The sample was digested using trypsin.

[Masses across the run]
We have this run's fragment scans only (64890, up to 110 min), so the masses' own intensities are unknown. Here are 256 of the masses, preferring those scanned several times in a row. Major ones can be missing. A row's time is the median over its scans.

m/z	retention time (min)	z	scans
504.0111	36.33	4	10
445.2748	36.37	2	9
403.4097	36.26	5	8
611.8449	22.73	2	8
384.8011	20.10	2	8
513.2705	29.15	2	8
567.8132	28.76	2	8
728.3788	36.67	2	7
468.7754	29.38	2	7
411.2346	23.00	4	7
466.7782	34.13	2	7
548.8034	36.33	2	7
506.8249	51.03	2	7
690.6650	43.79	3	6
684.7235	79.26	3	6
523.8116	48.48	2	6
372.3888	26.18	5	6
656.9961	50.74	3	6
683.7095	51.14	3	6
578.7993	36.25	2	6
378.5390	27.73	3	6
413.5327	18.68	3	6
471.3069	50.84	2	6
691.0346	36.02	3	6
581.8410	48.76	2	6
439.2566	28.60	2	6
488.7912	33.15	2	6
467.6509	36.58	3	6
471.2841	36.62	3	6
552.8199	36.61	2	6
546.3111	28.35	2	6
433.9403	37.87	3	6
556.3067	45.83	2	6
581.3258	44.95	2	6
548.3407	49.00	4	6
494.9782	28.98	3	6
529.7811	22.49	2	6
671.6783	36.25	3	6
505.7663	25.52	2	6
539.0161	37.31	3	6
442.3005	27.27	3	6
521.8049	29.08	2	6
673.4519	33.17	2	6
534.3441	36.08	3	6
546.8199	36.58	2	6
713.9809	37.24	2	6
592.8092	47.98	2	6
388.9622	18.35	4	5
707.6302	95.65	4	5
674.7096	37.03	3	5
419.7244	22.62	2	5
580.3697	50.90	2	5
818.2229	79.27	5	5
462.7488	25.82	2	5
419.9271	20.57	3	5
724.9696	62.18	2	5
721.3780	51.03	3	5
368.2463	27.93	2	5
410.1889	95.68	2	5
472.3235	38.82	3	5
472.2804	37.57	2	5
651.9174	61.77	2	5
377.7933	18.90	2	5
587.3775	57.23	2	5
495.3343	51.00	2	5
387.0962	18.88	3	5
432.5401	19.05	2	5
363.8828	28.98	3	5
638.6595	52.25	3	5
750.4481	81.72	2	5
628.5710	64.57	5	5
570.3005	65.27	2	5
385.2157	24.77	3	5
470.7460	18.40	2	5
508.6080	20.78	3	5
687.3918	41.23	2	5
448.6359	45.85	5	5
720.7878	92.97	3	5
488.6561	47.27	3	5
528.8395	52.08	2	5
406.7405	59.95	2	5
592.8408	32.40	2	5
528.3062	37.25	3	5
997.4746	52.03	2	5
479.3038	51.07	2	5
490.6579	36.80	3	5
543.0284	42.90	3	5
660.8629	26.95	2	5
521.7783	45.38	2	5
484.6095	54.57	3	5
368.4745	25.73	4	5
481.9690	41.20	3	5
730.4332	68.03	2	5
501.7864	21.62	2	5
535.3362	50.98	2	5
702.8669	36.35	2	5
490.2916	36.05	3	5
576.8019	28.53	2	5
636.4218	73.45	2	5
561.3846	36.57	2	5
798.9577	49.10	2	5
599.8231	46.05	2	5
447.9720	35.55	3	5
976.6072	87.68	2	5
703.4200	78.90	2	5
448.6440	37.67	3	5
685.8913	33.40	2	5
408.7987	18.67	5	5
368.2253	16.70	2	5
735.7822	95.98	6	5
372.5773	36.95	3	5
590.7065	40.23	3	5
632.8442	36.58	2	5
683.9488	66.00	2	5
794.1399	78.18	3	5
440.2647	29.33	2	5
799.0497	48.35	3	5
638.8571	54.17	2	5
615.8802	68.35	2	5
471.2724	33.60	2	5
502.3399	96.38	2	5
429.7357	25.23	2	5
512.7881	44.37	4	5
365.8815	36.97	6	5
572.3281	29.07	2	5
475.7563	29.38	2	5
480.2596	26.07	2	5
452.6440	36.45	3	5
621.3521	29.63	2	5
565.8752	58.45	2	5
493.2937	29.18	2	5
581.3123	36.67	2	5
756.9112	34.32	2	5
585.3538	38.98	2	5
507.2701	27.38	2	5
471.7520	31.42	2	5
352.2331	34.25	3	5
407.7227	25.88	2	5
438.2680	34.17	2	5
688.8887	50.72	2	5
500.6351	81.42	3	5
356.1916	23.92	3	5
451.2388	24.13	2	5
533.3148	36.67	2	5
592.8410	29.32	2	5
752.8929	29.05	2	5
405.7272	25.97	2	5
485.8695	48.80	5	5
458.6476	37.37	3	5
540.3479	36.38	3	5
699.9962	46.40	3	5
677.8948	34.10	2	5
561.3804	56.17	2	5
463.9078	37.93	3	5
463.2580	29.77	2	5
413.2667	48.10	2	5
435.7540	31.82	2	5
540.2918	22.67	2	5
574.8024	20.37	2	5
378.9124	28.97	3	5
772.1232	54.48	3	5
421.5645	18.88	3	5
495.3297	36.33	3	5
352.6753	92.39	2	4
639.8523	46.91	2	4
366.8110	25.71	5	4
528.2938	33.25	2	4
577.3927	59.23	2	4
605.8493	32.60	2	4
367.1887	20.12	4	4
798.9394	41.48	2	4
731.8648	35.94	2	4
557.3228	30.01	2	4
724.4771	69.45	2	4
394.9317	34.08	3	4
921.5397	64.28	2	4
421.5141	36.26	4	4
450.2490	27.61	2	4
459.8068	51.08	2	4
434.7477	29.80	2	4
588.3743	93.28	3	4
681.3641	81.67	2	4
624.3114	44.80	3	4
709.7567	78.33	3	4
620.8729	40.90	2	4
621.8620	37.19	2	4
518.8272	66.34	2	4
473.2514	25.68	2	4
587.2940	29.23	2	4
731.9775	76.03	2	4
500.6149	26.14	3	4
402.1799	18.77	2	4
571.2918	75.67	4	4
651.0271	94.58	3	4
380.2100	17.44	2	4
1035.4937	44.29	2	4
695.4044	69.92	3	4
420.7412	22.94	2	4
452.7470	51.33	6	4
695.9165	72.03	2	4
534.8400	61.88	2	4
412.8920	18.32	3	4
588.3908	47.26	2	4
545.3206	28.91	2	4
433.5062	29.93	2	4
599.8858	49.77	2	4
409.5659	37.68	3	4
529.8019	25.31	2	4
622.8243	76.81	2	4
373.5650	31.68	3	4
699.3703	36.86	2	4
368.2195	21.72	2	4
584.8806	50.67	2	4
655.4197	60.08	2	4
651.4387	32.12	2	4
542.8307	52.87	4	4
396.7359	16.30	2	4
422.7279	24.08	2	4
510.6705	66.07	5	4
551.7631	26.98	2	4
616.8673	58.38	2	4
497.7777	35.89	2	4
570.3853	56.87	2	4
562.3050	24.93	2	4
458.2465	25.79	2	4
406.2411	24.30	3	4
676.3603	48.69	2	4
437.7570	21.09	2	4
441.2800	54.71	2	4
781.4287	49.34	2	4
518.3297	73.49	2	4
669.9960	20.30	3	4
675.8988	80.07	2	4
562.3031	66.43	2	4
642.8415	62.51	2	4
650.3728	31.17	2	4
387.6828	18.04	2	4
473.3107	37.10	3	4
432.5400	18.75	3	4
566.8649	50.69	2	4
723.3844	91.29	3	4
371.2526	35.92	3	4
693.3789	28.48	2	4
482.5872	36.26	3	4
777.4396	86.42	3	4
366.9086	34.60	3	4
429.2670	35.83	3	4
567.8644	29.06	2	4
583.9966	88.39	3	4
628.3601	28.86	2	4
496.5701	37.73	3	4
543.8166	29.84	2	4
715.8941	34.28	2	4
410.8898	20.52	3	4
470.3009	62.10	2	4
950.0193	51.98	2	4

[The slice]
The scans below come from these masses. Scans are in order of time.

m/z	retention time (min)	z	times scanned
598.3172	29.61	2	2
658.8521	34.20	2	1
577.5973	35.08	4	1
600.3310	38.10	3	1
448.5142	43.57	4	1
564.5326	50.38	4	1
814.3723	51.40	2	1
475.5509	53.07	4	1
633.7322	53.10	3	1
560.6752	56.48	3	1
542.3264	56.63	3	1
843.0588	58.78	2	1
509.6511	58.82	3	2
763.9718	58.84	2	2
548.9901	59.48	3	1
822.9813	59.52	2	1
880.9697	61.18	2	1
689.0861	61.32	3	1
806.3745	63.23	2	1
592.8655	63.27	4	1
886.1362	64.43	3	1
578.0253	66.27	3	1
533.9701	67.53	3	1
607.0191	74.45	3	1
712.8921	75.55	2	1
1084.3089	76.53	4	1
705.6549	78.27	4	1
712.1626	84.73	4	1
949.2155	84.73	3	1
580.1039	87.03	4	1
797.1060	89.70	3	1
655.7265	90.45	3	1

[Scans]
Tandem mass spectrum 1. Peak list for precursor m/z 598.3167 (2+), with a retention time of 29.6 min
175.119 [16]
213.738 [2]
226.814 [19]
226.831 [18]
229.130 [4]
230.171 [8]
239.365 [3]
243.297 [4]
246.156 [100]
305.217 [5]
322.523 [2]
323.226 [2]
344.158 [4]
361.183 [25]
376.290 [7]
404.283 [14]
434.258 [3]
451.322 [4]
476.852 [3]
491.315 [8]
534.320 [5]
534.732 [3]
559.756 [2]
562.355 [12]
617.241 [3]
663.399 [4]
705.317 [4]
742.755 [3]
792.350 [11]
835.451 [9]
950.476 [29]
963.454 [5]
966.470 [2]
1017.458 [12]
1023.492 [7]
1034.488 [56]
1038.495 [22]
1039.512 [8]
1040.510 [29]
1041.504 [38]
Best hit: [TMTpro]-VSATGDDAR
Probability: 99%
Fragment assignments: y1 = 175.12, y2 = 246.16, y3 = 361.18, y7 = 705.32, y8 = 792.35, b1 = 404.28, b2 = 491.32, b3 = 562.36, b4 = 663.40, b6 = 835.45, b7 = 950.48, y2-NH3 = 229.13, y3-NH3 = 344.16, a1 = 376.29, tag ion = 305.22

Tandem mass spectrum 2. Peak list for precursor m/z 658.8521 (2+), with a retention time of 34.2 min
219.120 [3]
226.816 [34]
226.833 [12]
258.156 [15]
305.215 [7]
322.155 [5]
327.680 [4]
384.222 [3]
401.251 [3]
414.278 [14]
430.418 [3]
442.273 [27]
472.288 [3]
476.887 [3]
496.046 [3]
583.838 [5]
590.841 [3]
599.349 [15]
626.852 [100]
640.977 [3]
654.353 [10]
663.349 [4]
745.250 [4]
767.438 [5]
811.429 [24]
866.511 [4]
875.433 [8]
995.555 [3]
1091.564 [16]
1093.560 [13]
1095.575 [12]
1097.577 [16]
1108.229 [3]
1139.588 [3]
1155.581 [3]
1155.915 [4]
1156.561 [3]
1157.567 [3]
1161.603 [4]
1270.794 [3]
Best hit: [TMTpro]-HPDIVEM[Oxidation]R
Probability: 99%
Fragment assignments: y2 = 322.16, y5 = 663.35, y7 = 875.43, b1 = 442.27, b3 = 654.35, b4 = 767.44, b4++ = 384.22, b5 = 866.51, b6 = 995.56, y2-CH4SO = 258.16, y5-CH4SO = 599.35, y7-CH4SO = 811.43, a1 = 414.28, parent-CH4SO++ = 626.85, tag ion = 305.22

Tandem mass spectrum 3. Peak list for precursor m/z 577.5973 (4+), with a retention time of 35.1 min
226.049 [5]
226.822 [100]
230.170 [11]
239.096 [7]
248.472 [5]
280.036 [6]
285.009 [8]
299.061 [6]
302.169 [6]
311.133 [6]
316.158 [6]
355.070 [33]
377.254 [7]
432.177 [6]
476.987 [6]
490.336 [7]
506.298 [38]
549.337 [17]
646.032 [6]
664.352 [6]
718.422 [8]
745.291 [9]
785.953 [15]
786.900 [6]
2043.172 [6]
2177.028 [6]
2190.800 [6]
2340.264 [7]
Best hit: unknown

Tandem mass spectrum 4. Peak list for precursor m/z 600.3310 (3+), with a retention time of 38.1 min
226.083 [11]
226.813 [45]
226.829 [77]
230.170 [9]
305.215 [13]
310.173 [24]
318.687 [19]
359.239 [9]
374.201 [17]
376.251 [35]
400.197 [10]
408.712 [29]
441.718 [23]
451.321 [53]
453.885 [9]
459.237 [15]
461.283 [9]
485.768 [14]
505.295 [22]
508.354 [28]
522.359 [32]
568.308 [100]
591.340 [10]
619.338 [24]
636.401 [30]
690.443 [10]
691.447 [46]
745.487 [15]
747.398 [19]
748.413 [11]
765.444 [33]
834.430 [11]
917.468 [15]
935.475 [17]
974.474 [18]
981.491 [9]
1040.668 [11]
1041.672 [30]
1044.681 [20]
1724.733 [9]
Best hit: [TMTpro]-AENQSTVENAK[TMTpro]
Probability: 99%
Fragment assignments: y1 = 451.32, y2 = 522.36, y3 = 636.40, y4 = 765.44, b1 = 376.25, b2 = 505.30, b3 = 619.34, b4 = 747.40, b5 = 834.43, b6 = 935.48, y4-NH3 = 748.41, b6-H2O = 917.47, a3 = 591.34, tag ion = 305.22

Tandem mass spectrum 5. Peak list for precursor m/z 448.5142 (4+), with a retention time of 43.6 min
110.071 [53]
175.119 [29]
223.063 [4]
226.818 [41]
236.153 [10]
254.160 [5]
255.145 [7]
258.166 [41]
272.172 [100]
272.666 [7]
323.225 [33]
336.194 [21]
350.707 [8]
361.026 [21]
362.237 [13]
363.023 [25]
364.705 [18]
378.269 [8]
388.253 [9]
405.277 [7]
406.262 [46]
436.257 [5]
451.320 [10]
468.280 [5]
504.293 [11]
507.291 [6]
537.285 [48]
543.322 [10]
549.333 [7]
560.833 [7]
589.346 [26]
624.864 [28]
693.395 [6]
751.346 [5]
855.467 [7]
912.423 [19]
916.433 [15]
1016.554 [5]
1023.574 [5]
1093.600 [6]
Best hit: none found

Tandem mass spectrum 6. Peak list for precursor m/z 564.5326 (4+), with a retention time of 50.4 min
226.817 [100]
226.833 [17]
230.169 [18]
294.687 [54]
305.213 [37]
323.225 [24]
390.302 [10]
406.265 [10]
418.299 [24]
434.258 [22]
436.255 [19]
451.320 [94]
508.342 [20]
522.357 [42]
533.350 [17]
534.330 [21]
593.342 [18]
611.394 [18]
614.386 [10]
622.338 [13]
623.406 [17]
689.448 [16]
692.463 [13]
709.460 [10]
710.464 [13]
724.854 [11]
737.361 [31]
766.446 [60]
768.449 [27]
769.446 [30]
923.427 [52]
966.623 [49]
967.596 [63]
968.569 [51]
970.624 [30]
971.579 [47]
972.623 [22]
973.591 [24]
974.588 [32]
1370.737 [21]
Best hit: not identified

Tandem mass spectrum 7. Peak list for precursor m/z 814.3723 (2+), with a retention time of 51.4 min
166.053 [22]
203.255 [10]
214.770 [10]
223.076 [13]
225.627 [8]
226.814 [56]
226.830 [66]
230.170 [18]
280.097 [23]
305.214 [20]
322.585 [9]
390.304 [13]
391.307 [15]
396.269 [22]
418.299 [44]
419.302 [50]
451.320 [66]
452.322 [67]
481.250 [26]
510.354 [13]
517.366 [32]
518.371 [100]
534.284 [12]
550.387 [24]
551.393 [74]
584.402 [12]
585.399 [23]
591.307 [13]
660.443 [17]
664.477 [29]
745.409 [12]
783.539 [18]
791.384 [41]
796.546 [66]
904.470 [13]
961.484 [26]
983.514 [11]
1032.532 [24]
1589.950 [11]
Best hit: [TMTpro]-NDAADLGAAGGMGGM[Oxidation]
Probability: 99%
Fragment assignments: y1 = 166.05, y2 = 223.08, y3 = 280.10, b2 = 534.28, b5 = 791.38, b6 = 904.47, b7 = 961.48, b8 = 1032.53, tag ion = 305.21

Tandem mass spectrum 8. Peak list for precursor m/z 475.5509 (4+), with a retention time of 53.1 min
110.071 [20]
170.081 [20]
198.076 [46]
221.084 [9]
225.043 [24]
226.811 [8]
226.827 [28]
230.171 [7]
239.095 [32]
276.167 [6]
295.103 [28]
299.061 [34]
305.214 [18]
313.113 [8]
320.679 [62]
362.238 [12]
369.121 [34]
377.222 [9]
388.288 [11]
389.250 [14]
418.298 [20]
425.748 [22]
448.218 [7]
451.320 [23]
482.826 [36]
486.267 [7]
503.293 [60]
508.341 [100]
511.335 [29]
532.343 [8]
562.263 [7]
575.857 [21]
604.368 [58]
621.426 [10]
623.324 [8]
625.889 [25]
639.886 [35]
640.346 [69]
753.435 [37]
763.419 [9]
Best hit: [TMTpro]-INK[TMTpro]GEGALGK[TMTpro]
Probability: 60%
Alternative assignments: [TMTpro]-INK[TMTpro]GEGAIGK[TMTpro] - 35%
Fragment assignments (best match): y1 = 451.32, y2 = 508.34, y3 = 621.43, b1 = 418.30, b2 = 532.34, b3++ = 482.83, b4++ = 511.34, b5++ = 575.86, b6++ = 604.37, b7++ = 639.89, tag ion = 305.21

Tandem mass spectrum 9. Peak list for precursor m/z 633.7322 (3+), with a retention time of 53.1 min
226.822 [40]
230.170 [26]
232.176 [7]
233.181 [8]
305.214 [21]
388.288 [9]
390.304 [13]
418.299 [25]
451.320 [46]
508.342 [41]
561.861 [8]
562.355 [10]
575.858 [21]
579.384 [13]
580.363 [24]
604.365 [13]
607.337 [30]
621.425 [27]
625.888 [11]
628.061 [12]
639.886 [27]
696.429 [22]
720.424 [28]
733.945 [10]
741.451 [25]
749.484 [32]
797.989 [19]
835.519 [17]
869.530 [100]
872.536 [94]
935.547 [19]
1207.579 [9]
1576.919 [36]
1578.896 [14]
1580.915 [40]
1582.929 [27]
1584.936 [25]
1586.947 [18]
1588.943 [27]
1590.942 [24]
Best hit: [TMTpro]-INK[TMTpro]GEGALGK[TMTpro]
Probability: 60%
Alternative assignments: [TMTpro]-INK[TMTpro]GEGAIGK[TMTpro] - 35%
Fragment assignments (best match): y1 = 451.32, y2 = 508.34, y3 = 621.43, y5 = 749.48, y7 = 935.55, y9++ = 741.45, b1 = 418.30, b5++ = 575.86, b6++ = 604.37, b7++ = 639.89, b8++ = 696.43, a1 = 390.30, parent-NH3+++ = 628.06, tag ion = 305.21

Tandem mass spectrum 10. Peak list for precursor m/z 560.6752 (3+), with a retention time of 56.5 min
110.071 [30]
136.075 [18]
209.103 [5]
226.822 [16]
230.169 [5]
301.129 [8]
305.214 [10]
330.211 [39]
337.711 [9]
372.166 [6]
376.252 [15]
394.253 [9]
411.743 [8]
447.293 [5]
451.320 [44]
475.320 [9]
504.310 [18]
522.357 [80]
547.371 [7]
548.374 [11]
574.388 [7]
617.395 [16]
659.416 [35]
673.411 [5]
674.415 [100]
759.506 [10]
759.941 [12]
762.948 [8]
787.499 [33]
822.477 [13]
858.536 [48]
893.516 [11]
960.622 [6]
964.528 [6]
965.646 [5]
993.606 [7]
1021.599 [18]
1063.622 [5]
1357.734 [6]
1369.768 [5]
Best hit: [TMTpro]-AAGLGIAYHAK[TMTpro]
Probability: 99%
Fragment assignments: y1 = 451.32, y2 = 522.36, y3 = 659.42, y3++ = 330.21, y4 = 822.48, y4++ = 411.74, y5 = 893.52, y7 = 1063.62, b1 = 376.25, b2 = 447.29, b3 = 504.31, b4 = 617.40, b5 = 674.42, b6 = 787.50, b7 = 858.54, b8 = 1021.60, a6 = 759.51, a8 = 993.61, internal HA = 209.10, internal YH = 301.13, internal AYH = 372.17, H immonium = 110.07, Y immonium = 136.08, tag ion = 305.21

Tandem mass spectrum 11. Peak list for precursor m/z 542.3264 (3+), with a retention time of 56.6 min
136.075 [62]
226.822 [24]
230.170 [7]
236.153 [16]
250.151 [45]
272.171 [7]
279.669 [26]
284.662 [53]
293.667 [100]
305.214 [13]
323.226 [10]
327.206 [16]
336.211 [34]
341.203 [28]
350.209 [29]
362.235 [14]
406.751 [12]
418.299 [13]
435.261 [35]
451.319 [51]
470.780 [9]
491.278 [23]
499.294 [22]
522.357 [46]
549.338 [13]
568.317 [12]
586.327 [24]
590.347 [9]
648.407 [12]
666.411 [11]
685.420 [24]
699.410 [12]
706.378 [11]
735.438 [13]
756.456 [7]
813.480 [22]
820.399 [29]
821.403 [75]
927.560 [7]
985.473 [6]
Best hit: [TMTpro]-GHSLLGAYAK[TMTpro]
Probability: 99%
Fragment assignments: y1 = 451.32, y2 = 522.36, y3 = 685.42, y4 = 756.46, y5 = 813.48, b1 = 362.24, b2 = 499.29, b2++ = 250.15, b3 = 586.33, b3++ = 293.67, b4 = 699.41, b4++ = 350.21, b5++ = 406.75, b6++ = 435.26, b7++ = 470.78, b3-H2O = 568.32, b3-H2O++ = 284.66, b4-H2O++ = 341.20, Y immonium = 136.08, tag ion = 305.21

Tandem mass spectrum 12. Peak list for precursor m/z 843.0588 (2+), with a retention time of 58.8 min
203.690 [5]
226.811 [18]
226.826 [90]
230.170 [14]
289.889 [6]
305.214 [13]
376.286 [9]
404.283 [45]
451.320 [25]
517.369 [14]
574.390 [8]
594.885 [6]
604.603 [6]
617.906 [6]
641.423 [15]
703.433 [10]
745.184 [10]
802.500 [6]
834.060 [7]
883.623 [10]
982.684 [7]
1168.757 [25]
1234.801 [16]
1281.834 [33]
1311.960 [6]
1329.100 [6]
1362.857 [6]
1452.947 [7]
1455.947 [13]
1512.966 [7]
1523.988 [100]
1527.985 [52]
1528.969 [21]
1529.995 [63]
Best hit: [TMTpro]-VLGEVK[TMTpro]K[TMTpro]
Probability: 99%
Fragment assignments: y1 = 451.32, y2 = 883.62, y3 = 982.68, y5 = 1168.76, y6 = 1281.83, y6++ = 641.42, b1 = 404.28, b2 = 517.37, b3 = 574.39, b4 = 703.43, b5 = 802.50, b6 = 1234.80, b6++ = 617.91, a1 = 376.29, parent-H2O++ = 834.06, tag ion = 305.21

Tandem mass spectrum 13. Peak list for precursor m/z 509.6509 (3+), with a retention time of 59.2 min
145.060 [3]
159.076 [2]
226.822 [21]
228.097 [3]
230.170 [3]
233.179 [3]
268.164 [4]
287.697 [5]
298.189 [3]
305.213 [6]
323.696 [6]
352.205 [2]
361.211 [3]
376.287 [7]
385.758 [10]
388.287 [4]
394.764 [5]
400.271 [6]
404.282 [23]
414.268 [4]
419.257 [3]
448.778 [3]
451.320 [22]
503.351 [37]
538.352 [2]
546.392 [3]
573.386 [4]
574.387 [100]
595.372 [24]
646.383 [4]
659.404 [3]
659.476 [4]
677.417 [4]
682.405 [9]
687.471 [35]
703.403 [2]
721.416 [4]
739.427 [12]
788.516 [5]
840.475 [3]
Best hit: [TMTpro]-VVALTGSSGK[TMTpro]
Probability: 98%
Fragment assignments: y1 = 451.32, y3 = 595.37, y3++ = 298.19, y4 = 682.41, y5 = 739.43, y6 = 840.48, b1 = 404.28, b2 = 503.35, b3 = 574.39, b4 = 687.47, b5 = 788.52, y5-H2O = 721.42, y5-H2O++ = 361.21, a1 = 376.29, a3 = 546.39, a4 = 659.48, internal GS = 145.06, internal TG = 159.08, tag ion = 305.21

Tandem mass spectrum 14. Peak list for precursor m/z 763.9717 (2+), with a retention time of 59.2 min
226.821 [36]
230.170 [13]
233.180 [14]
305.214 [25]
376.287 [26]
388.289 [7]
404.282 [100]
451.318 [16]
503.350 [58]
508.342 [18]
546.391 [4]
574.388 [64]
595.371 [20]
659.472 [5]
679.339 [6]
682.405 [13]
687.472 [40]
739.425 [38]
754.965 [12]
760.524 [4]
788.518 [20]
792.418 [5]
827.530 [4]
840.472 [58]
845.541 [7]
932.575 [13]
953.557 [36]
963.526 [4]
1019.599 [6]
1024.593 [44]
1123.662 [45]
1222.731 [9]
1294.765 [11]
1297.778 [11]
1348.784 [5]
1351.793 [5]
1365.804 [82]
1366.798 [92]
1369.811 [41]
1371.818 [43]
Same neutral mass as scan 13, at another charge and at about the same time. The peaks in common include that scan's b3, b4, b5, y1, y3, y4, y5 and y6.
Best hit: [TMTpro]-VVALTGSSGK[TMTpro]
Probability: 99%
Fragment assignments: y1 = 451.32, y2 = 508.34, y3 = 595.37, y4 = 682.41, y5 = 739.43, y6 = 840.47, y7 = 953.56, y8 = 1024.59, y9 = 1123.66, b1 = 404.28, b2 = 503.35, b3 = 574.39, b4 = 687.47, b5 = 788.52, b6 = 845.54, b7 = 932.58, b8 = 1019.60, b6-H2O = 827.53, a1 = 376.29, a3 = 546.39, a4 = 659.47, a5 = 760.52, parent-H2O++ = 754.97, tag ion = 305.21

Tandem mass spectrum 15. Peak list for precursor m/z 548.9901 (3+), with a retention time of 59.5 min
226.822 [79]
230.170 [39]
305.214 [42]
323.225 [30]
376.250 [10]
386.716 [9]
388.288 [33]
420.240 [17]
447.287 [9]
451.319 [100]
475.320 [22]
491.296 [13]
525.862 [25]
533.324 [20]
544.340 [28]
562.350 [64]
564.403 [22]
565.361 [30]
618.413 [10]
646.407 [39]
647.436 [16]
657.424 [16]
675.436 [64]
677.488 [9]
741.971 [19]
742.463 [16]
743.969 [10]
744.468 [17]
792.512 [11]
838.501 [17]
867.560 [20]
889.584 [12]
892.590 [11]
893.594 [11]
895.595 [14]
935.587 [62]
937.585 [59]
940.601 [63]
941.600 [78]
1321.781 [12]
Best hit: [TMTpro]-GLSLYNQNK[TMTpro]
Probability: 99%
Fragment assignments: y1 = 451.32, y2 = 565.36, b2 = 475.32, b3 = 562.35, b4 = 675.44, b5 = 838.50, b3-H2O = 544.34, b4-H2O = 657.42, a4 = 647.44, tag ion = 305.21

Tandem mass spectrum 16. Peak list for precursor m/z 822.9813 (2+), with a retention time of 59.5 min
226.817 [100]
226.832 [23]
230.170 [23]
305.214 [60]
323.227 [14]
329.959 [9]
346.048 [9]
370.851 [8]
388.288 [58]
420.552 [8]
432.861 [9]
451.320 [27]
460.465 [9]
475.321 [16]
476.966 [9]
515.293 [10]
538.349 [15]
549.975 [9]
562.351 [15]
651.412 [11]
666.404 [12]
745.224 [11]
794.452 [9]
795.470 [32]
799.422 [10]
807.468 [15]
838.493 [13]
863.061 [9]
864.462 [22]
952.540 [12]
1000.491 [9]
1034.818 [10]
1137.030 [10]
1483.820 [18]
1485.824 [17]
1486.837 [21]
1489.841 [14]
The same neutral mass as scan 15, at another charge and at about the same time. The peaks in common include scan 15's b2, b3, b5 and y1.
Best hit: [TMTpro]-GLSLYNQNK[TMTpro]
Probability: 90%
Fragment assignments: y1 = 451.32, y4 = 807.47, b2 = 475.32, b3 = 562.35, b5 = 838.49, b6 = 952.54, tag ion = 305.21

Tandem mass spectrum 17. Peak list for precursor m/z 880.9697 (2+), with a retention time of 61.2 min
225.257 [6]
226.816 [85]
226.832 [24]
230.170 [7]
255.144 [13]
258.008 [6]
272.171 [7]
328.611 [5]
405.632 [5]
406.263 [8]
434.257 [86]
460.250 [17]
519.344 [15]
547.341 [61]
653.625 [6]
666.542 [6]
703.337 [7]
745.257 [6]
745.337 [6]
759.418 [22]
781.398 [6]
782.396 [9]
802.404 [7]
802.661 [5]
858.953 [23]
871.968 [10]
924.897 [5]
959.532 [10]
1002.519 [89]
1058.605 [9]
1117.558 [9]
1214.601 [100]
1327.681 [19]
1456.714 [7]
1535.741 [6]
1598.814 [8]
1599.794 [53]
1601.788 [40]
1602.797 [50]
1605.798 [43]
Best hit: [TMTpro]-EIPDSIVNESTPR
Probability: 99%
Fragment assignments: y2 = 272.17, y4 = 460.25, y6 = 703.34, y7 = 802.40, y9 = 1002.52, y11 = 1214.60, y12 = 1327.68, b1 = 434.26, b2 = 547.34, b4 = 759.42, b6 = 959.53, b7 = 1058.61, y2-NH3 = 255.14, a1 = 406.26, a2 = 519.34, parent-H2O++ = 871.97

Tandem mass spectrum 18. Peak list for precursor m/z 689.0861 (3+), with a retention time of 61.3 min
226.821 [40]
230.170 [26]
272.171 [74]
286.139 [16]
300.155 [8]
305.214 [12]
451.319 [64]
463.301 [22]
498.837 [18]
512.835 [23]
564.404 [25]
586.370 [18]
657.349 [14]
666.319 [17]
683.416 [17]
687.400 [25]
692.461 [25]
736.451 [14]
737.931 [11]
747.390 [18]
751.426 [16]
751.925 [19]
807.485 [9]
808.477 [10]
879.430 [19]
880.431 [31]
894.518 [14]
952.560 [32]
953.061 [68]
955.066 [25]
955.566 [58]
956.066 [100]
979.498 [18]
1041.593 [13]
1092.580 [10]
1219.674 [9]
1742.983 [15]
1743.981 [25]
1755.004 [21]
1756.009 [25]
Best hit: [TMTpro]-K[TMTpro]STVFSDQLK[TMTpro]
Probability: 99%
Fragment assignments: y1 = 451.32, y2 = 564.40, y3 = 692.46, y4 = 807.49, y5 = 894.52, y6 = 1041.59, b3++ = 463.30, b4++ = 512.84, b5++ = 586.37, b7++ = 687.40, b8++ = 751.43, parent-NH3+++ = 683.42, tag ion = 305.21, b8++ M+1 = 751.93

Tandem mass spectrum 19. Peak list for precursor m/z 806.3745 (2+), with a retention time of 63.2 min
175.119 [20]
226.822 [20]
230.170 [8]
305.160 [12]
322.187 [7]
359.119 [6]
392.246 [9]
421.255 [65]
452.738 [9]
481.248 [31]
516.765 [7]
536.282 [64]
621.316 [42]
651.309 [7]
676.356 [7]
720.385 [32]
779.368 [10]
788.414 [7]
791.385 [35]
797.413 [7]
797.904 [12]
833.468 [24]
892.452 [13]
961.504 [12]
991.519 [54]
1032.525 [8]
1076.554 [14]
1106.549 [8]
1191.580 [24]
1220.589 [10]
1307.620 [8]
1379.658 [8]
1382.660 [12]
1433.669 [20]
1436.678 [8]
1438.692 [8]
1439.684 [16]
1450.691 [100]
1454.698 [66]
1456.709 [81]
Compared with scan 7, this peptide measures about 16.00 Da lighter. Recurring here: scan 7's b5, b7 and b8.
Best hit: [TMTpro]-NDAADLGAAGGMGGM
Probability: 80%
Fragment assignments: b4 = 676.36, b5 = 791.39, b7 = 961.50, b8 = 1032.53

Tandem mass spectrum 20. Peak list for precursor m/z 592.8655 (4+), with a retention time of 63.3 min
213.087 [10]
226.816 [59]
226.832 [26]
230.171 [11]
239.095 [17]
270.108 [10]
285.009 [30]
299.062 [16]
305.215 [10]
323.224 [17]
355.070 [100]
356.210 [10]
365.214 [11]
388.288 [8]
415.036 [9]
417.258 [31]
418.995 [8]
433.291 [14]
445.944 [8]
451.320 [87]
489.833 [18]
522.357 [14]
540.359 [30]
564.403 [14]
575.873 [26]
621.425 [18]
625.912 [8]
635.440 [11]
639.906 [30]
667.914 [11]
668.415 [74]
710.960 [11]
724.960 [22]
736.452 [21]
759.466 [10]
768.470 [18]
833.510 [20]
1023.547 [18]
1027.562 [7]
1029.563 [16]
Best hit: [TMTpro]-K[TMTpro]QLTAQGLSPDGLK[TMTpro]
Probability: 99%
Fragment assignments: y1 = 451.32, y2 = 564.40, y3 = 621.43, y4 = 736.45, y5 = 833.51, y5++ = 417.26, b2++ = 433.29, b3++ = 489.83, b4++ = 540.36, b5++ = 575.87, b6++ = 639.91, b7++ = 668.42, b8++ = 724.96, b9++ = 768.47, b9-H2O++ = 759.47, internal PD = 213.09, internal PDG = 270.11, tag ion = 305.22

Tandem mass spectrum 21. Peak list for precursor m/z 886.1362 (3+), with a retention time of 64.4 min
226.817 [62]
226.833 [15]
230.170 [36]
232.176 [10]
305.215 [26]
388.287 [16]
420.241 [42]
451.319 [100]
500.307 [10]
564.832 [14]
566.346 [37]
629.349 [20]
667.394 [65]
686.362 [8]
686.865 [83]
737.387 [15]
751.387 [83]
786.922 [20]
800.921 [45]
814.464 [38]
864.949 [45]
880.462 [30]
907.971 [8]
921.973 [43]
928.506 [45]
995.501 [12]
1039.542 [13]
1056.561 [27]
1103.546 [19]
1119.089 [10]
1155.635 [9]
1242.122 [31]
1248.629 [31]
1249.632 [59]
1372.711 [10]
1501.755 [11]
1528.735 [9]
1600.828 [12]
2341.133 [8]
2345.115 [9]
Best hit: [TMTpro]-DFK[TMTpro]EEDEVQNFTDK[TMTpro]
Probability: 99%
Fragment assignments: y1 = 451.32, y2 = 566.35, y3 = 667.39, y4 = 814.46, y5 = 928.51, y6 = 1056.56, y7 = 1155.64, y10 = 1528.74, y13++ = 1119.09, b1 = 420.24, b3++ = 500.31, b4++ = 564.83, b5++ = 629.35, b6 = 1372.71, b6++ = 686.87, b7 = 1501.76, b7++ = 751.39, b8 = 1600.83, b8++ = 800.92, b9++ = 864.95, b10++ = 921.97, b11++ = 995.50, b13++ = 1103.55, y6-NH3 = 1039.54, parent-NH3+++ = 880.46, tag ion = 305.22

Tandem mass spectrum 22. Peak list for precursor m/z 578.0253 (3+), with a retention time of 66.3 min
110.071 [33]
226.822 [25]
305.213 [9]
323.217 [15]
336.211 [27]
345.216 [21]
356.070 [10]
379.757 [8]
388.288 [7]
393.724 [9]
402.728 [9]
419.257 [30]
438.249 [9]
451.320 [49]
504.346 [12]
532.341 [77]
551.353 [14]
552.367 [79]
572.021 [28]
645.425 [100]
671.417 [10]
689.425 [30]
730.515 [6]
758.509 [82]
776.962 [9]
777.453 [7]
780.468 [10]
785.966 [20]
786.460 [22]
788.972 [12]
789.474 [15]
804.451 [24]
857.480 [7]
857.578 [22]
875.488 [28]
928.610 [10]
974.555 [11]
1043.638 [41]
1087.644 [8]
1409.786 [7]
Best hit: [TMTpro]-NILLVADHTK[TMTpro]
Probability: 99%
Fragment assignments: y1 = 451.32, y2 = 552.37, y3 = 689.43, y3++ = 345.22, y4 = 804.45, y4++ = 402.73, y5 = 875.49, y5++ = 438.25, y6 = 974.56, y7 = 1087.64, b1 = 419.26, b2 = 532.34, b3 = 645.43, b4 = 758.51, b5 = 857.58, b6 = 928.61, b7 = 1043.64, y3-H2O = 671.42, y3-H2O++ = 336.21, y4-H2O++ = 393.72, y5-H2O = 857.48, a2 = 504.35, a4 = 730.52, parent-H2O+++ = 572.02, H immonium = 110.07, tag ion = 305.21

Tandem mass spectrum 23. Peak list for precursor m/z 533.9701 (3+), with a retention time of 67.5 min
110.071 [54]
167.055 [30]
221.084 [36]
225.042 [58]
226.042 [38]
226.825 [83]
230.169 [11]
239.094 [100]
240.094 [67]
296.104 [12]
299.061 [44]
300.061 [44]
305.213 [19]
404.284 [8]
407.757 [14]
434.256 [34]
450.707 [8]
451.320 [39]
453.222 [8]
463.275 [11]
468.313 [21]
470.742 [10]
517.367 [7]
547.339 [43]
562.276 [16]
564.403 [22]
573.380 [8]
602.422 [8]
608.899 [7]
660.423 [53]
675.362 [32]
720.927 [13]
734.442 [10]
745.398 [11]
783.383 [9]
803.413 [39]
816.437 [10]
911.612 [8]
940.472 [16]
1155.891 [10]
Best hit: [TMTpro]-EILHQLMQQR
Probability: 99%
Fragment assignments: y4 = 562.28, y5 = 675.36, y6 = 803.41, y7 = 940.47, y7++ = 470.74, b1 = 434.26, b2 = 547.34, b3 = 660.42, b5++ = 463.28, H immonium = 110.07, tag ion = 305.21

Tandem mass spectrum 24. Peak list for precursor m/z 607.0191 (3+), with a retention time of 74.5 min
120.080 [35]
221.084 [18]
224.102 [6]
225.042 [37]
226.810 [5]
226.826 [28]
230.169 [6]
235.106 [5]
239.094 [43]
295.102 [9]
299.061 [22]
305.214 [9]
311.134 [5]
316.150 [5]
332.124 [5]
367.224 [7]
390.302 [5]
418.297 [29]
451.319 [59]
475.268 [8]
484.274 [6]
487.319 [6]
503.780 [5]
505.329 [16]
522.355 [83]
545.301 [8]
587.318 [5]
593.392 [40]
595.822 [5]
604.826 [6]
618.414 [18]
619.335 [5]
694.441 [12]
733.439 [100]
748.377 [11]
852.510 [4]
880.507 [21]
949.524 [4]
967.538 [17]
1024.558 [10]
Best hit: [TMTpro]-ISLDFSGTTAAK[TMTpro]
Probability: 99%
Fragment assignments: y1 = 451.32, y2 = 522.36, y3 = 593.39, y4 = 694.44, y6 = 852.51, b1 = 418.30, b2 = 505.33, b3 = 618.41, b4 = 733.44, b5 = 880.51, b6 = 967.54, b7 = 1024.56, b2-H2O = 487.32, b6-H2O = 949.52, a1 = 390.30, internal FS = 235.11, internal SLD = 316.15, F immonium = 120.08, tag ion = 305.21

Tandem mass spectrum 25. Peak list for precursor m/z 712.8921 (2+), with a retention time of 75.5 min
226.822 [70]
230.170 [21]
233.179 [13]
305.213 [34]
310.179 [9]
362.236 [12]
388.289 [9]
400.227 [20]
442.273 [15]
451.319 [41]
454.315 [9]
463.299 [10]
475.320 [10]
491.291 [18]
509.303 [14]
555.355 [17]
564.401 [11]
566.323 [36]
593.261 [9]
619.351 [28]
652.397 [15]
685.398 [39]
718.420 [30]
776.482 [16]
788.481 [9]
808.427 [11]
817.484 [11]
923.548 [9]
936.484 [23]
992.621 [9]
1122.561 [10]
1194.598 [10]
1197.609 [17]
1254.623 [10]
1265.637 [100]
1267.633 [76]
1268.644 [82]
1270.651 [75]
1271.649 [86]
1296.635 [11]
Best hit: no reliable match

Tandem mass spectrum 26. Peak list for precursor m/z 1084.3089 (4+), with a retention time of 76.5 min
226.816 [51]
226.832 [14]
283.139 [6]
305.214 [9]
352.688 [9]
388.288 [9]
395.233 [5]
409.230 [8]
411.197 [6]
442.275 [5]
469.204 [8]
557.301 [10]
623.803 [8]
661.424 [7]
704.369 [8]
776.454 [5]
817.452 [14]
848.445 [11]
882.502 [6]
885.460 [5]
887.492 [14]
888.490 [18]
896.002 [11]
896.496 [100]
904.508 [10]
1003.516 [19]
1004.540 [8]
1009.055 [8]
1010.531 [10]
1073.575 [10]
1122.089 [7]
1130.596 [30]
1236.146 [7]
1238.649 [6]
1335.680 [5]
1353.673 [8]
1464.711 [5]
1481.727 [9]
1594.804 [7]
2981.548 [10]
Best hit: [TMTpro]-HDFIANGGELK[TMTpro]PQENPNAQAIQDDLK[TMTpro]DIDSE
Probability: 90%
Fragment assignments: y6 = 1010.53, y8 = 1238.65, y9 = 1353.67, y10 = 1481.73, y11 = 1594.80, y23+++ = 1073.58, b1 = 442.28, b2 = 557.30, b3 = 704.37, b3++ = 352.69, b4 = 817.45, b4++ = 409.23, b5 = 888.49, b11++ = 896.00, b22 = 2981.55, y10-NH3 = 1464.71, b11-NH3++ = 887.49, internal PNA = 283.14, internal PNAQ = 411.20, internal PQEN = 469.20, internal DLK[TMTpro] = 661.42, internal DDLK[TMTpro] = 776.45, tag ion = 305.21

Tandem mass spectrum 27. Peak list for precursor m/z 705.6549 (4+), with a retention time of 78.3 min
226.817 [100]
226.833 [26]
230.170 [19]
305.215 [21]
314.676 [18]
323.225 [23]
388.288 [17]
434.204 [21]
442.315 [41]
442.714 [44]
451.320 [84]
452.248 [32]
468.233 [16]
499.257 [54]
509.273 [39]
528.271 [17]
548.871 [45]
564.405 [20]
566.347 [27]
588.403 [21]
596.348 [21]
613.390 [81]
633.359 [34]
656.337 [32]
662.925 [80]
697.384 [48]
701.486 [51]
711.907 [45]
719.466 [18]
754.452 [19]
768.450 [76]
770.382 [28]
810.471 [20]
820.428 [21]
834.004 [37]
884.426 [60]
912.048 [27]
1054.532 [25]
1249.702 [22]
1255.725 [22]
Best hit: [TMTpro]-M[Oxidation]GFNNLGVDNLVENVK[TMTpro]K[TMTpro]
Probability: 99%
Fragment assignments: y1 = 451.32, y2++ = 442.32, y4++ = 548.87, y5++ = 613.39, y6++ = 662.93, y7++ = 719.47, y9++ = 834.00, y11++ = 912.05, b1 = 452.25, b2 = 509.27, b3 = 656.34, b4 = 770.38, b5 = 884.43, b7 = 1054.53, b5-CH4SO = 820.43, tag ion = 305.22

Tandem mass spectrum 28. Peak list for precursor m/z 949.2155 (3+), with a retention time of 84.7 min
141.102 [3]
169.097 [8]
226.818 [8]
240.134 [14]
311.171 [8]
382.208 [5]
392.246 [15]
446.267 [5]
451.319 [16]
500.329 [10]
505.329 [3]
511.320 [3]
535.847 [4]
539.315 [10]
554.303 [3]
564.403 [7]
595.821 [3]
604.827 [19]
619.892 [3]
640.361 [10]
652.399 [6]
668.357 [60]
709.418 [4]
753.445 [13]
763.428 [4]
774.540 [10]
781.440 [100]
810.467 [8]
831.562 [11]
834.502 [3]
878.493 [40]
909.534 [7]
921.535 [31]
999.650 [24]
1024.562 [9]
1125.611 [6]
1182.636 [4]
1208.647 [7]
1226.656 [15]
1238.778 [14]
Best hit: [TMTpro]-SLFGTVDTTPAAAAPAAPAGPLIK[TMTpro]
Probability: 99%
Fragment assignments: y1 = 451.32, y2 = 564.40, y4 = 774.54, y5 = 831.56, y7 = 999.65, y7++ = 500.33, y8++ = 535.85, y10 = 1238.78, y10++ = 619.89, b1 = 392.25, b2 = 505.33, b3 = 652.40, b4 = 709.42, b5 = 810.47, b6 = 909.53, b7 = 1024.56, b8 = 1125.61, b9 = 1226.66, y14-NH3++ = 753.45, b9-H2O = 1208.65, internal PAA = 240.13, internal PAAA = 311.17, internal PAAAA = 382.21

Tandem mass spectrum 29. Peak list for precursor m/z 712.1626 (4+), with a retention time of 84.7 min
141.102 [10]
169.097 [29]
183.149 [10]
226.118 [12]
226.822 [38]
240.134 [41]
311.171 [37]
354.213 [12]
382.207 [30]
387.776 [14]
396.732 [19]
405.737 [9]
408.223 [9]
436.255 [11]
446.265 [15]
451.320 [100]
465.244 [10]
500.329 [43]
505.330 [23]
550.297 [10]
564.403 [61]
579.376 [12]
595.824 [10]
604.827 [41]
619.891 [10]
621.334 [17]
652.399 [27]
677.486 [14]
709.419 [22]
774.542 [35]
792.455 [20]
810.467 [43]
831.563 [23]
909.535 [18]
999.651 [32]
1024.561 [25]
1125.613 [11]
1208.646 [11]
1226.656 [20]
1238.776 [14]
Same neutral mass as scan 28, at another charge and at about the same time. The peaks in common include that scan's y1, y2, y4, y5, y7, y7++, y10 and y10++.
Best hit: [TMTpro]-SLFGTVDTTPAAAAPAAPAGPLIK[TMTpro]
Probability: 99%
Fragment assignments: y1 = 451.32, y2 = 564.40, y3 = 677.49, y4 = 774.54, y4++ = 387.78, y5 = 831.56, y7 = 999.65, y7++ = 500.33, y10 = 1238.78, y10++ = 619.89, b2 = 505.33, b3 = 652.40, b4 = 709.42, b5 = 810.47, b6 = 909.54, b7 = 1024.56, b8 = 1125.61, b9 = 1226.66, b5-H2O = 792.46, b9-H2O = 1208.65, internal PA-CO = 141.10, internal PA = 169.10, internal PAG = 226.12, internal PAA = 240.13, internal PAAA = 311.17, internal PAAAA = 382.21, internal PAAPA = 408.22, internal PAGPL = 436.26, internal PAAPAG = 465.24

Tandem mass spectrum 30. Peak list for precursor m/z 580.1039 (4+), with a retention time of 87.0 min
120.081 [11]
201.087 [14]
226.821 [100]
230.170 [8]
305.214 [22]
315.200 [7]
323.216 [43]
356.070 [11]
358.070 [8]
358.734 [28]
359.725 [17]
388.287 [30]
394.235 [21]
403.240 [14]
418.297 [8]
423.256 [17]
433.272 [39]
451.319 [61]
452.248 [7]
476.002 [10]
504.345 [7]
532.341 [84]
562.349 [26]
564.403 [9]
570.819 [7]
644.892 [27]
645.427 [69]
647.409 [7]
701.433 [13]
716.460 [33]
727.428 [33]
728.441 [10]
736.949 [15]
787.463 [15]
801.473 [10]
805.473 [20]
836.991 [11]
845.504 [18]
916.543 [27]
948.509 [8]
Best hit: [TMTpro]-QVLAEALEK[TMTpro]FEK[TMTpro]
Probability: 99%
Fragment assignments: y1 = 451.32, y3 = 727.43, y5++ = 644.89, y6++ = 701.43, y7++ = 736.95, y8++ = 801.47, y9++ = 836.99, b1 = 433.27, b2 = 532.34, b3 = 645.43, b4 = 716.46, b5 = 845.50, b6 = 916.54, y2-H2O = 562.35, y7-NH3++ = 728.44, a2 = 504.35, internal AE = 201.09, F immonium = 120.08, tag ion = 305.21

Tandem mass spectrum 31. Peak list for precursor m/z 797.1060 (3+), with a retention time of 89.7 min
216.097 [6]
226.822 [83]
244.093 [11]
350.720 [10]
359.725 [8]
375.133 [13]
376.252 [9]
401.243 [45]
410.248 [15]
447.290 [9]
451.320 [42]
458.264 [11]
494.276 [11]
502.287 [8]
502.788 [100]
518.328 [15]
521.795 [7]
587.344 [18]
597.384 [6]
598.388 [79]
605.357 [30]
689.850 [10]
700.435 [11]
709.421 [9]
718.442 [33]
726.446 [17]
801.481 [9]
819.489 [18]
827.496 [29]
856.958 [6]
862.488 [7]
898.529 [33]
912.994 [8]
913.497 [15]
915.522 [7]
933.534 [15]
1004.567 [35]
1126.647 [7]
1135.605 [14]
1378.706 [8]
Best hit: [TMTpro]-AAASLTNAMQDIATQFK[TMTpro]
Probability: 99%
Fragment assignments: y1 = 451.32, y2 = 598.39, y3 = 726.45, y4 = 827.50, y5 = 898.53, y7 = 1126.65, b1 = 376.25, b2 = 447.29, b3 = 518.33, b4 = 605.36, b5 = 718.44, b6 = 819.49, b7 = 933.53, b8 = 1004.57, b9 = 1135.61, b11 = 1378.71, y3-NH3 = 709.42, b4-H2O = 587.34, b5-H2O = 700.44, b6-H2O = 801.48, b7-H2O = 915.52, internal TN = 216.10, internal QD = 244.09, internal MQD = 375.13

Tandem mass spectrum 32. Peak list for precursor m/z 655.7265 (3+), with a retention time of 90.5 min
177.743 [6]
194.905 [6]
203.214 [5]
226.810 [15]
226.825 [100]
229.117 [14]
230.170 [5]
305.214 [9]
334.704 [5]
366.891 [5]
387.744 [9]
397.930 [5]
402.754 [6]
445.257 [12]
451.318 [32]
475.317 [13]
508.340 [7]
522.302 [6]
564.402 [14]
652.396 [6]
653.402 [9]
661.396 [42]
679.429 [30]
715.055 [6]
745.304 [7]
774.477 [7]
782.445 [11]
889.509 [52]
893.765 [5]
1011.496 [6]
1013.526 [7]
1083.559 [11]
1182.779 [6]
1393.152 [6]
Best hit: [TMTpro]-GLWIDLANVDIK[TMTpro]
Probability: 99%
Fragment assignments: y1 = 451.32, y2 = 564.40, y3 = 679.43, b2 = 475.32, b3 = 661.40, b4 = 774.48, b5 = 889.51, tag ion = 305.21

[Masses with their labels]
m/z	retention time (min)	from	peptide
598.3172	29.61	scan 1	[TMTpro]-VSATGDDAR
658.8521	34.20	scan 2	[TMTpro]-HPDIVEM[Oxidation]R
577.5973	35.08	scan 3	unlabelled
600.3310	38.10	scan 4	[TMTpro]-AENQSTVENAK[TMTpro]
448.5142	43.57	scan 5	unlabelled
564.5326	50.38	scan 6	unlabelled
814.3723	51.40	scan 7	[TMTpro]-NDAADLGAAGGMGGM[Oxidation]
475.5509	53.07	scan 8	[TMTpro]-INK[TMTpro]GEGALGK[TMTpro] (I or L uncertain)
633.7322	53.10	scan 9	[TMTpro]-INK[TMTpro]GEGALGK[TMTpro] (I or L uncertain)
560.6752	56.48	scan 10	[TMTpro]-AAGLGIAYHAK[TMTpro]
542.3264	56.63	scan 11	[TMTpro]-GHSLLGAYAK[TMTpro]
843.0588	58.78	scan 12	[TMTpro]-VLGEVK[TMTpro]K[TMTpro]
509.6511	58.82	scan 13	[TMTpro]-VVALTGSSGK[TMTpro]
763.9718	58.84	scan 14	[TMTpro]-VVALTGSSGK[TMTpro]
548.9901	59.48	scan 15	[TMTpro]-GLSLYNQNK[TMTpro]
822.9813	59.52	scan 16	[TMTpro]-GLSLYNQNK[TMTpro]
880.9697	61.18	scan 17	[TMTpro]-EIPDSIVNESTPR
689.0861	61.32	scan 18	[TMTpro]-K[TMTpro]STVFSDQLK[TMTpro]
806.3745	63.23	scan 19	[TMTpro]-NDAADLGAAGGMGGM (uncertain)
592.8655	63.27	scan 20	[TMTpro]-K[TMTpro]QLTAQGLSPDGLK[TMTpro]
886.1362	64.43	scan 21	[TMTpro]-DFK[TMTpro]EEDEVQNFTDK[TMTpro]
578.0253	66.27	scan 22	[TMTpro]-NILLVADHTK[TMTpro]
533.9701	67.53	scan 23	[TMTpro]-EILHQLMQQR
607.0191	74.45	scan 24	[TMTpro]-ISLDFSGTTAAK[TMTpro]
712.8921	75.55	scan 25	unlabelled
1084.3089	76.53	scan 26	[TMTpro]-HDFIANGGELK[TMTpro]PQENPNAQAIQDDLK[TMTpro]DIDSE
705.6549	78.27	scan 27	[TMTpro]-M[Oxidation]GFNNLGVDNLVENVK[TMTpro]K[TMTpro]
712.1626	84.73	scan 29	[TMTpro]-SLFGTVDTTPAAAAPAAPAGPLIK[TMTpro]
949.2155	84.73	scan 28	[TMTpro]-SLFGTVDTTPAAAAPAAPAGPLIK[TMTpro]
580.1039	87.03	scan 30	[TMTpro]-QVLAEALEK[TMTpro]FEK[TMTpro]
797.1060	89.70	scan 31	[TMTpro]-AAASLTNAMQDIATQFK[TMTpro]
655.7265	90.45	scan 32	[TMTpro]-GLWIDLANVDIK[TMTpro]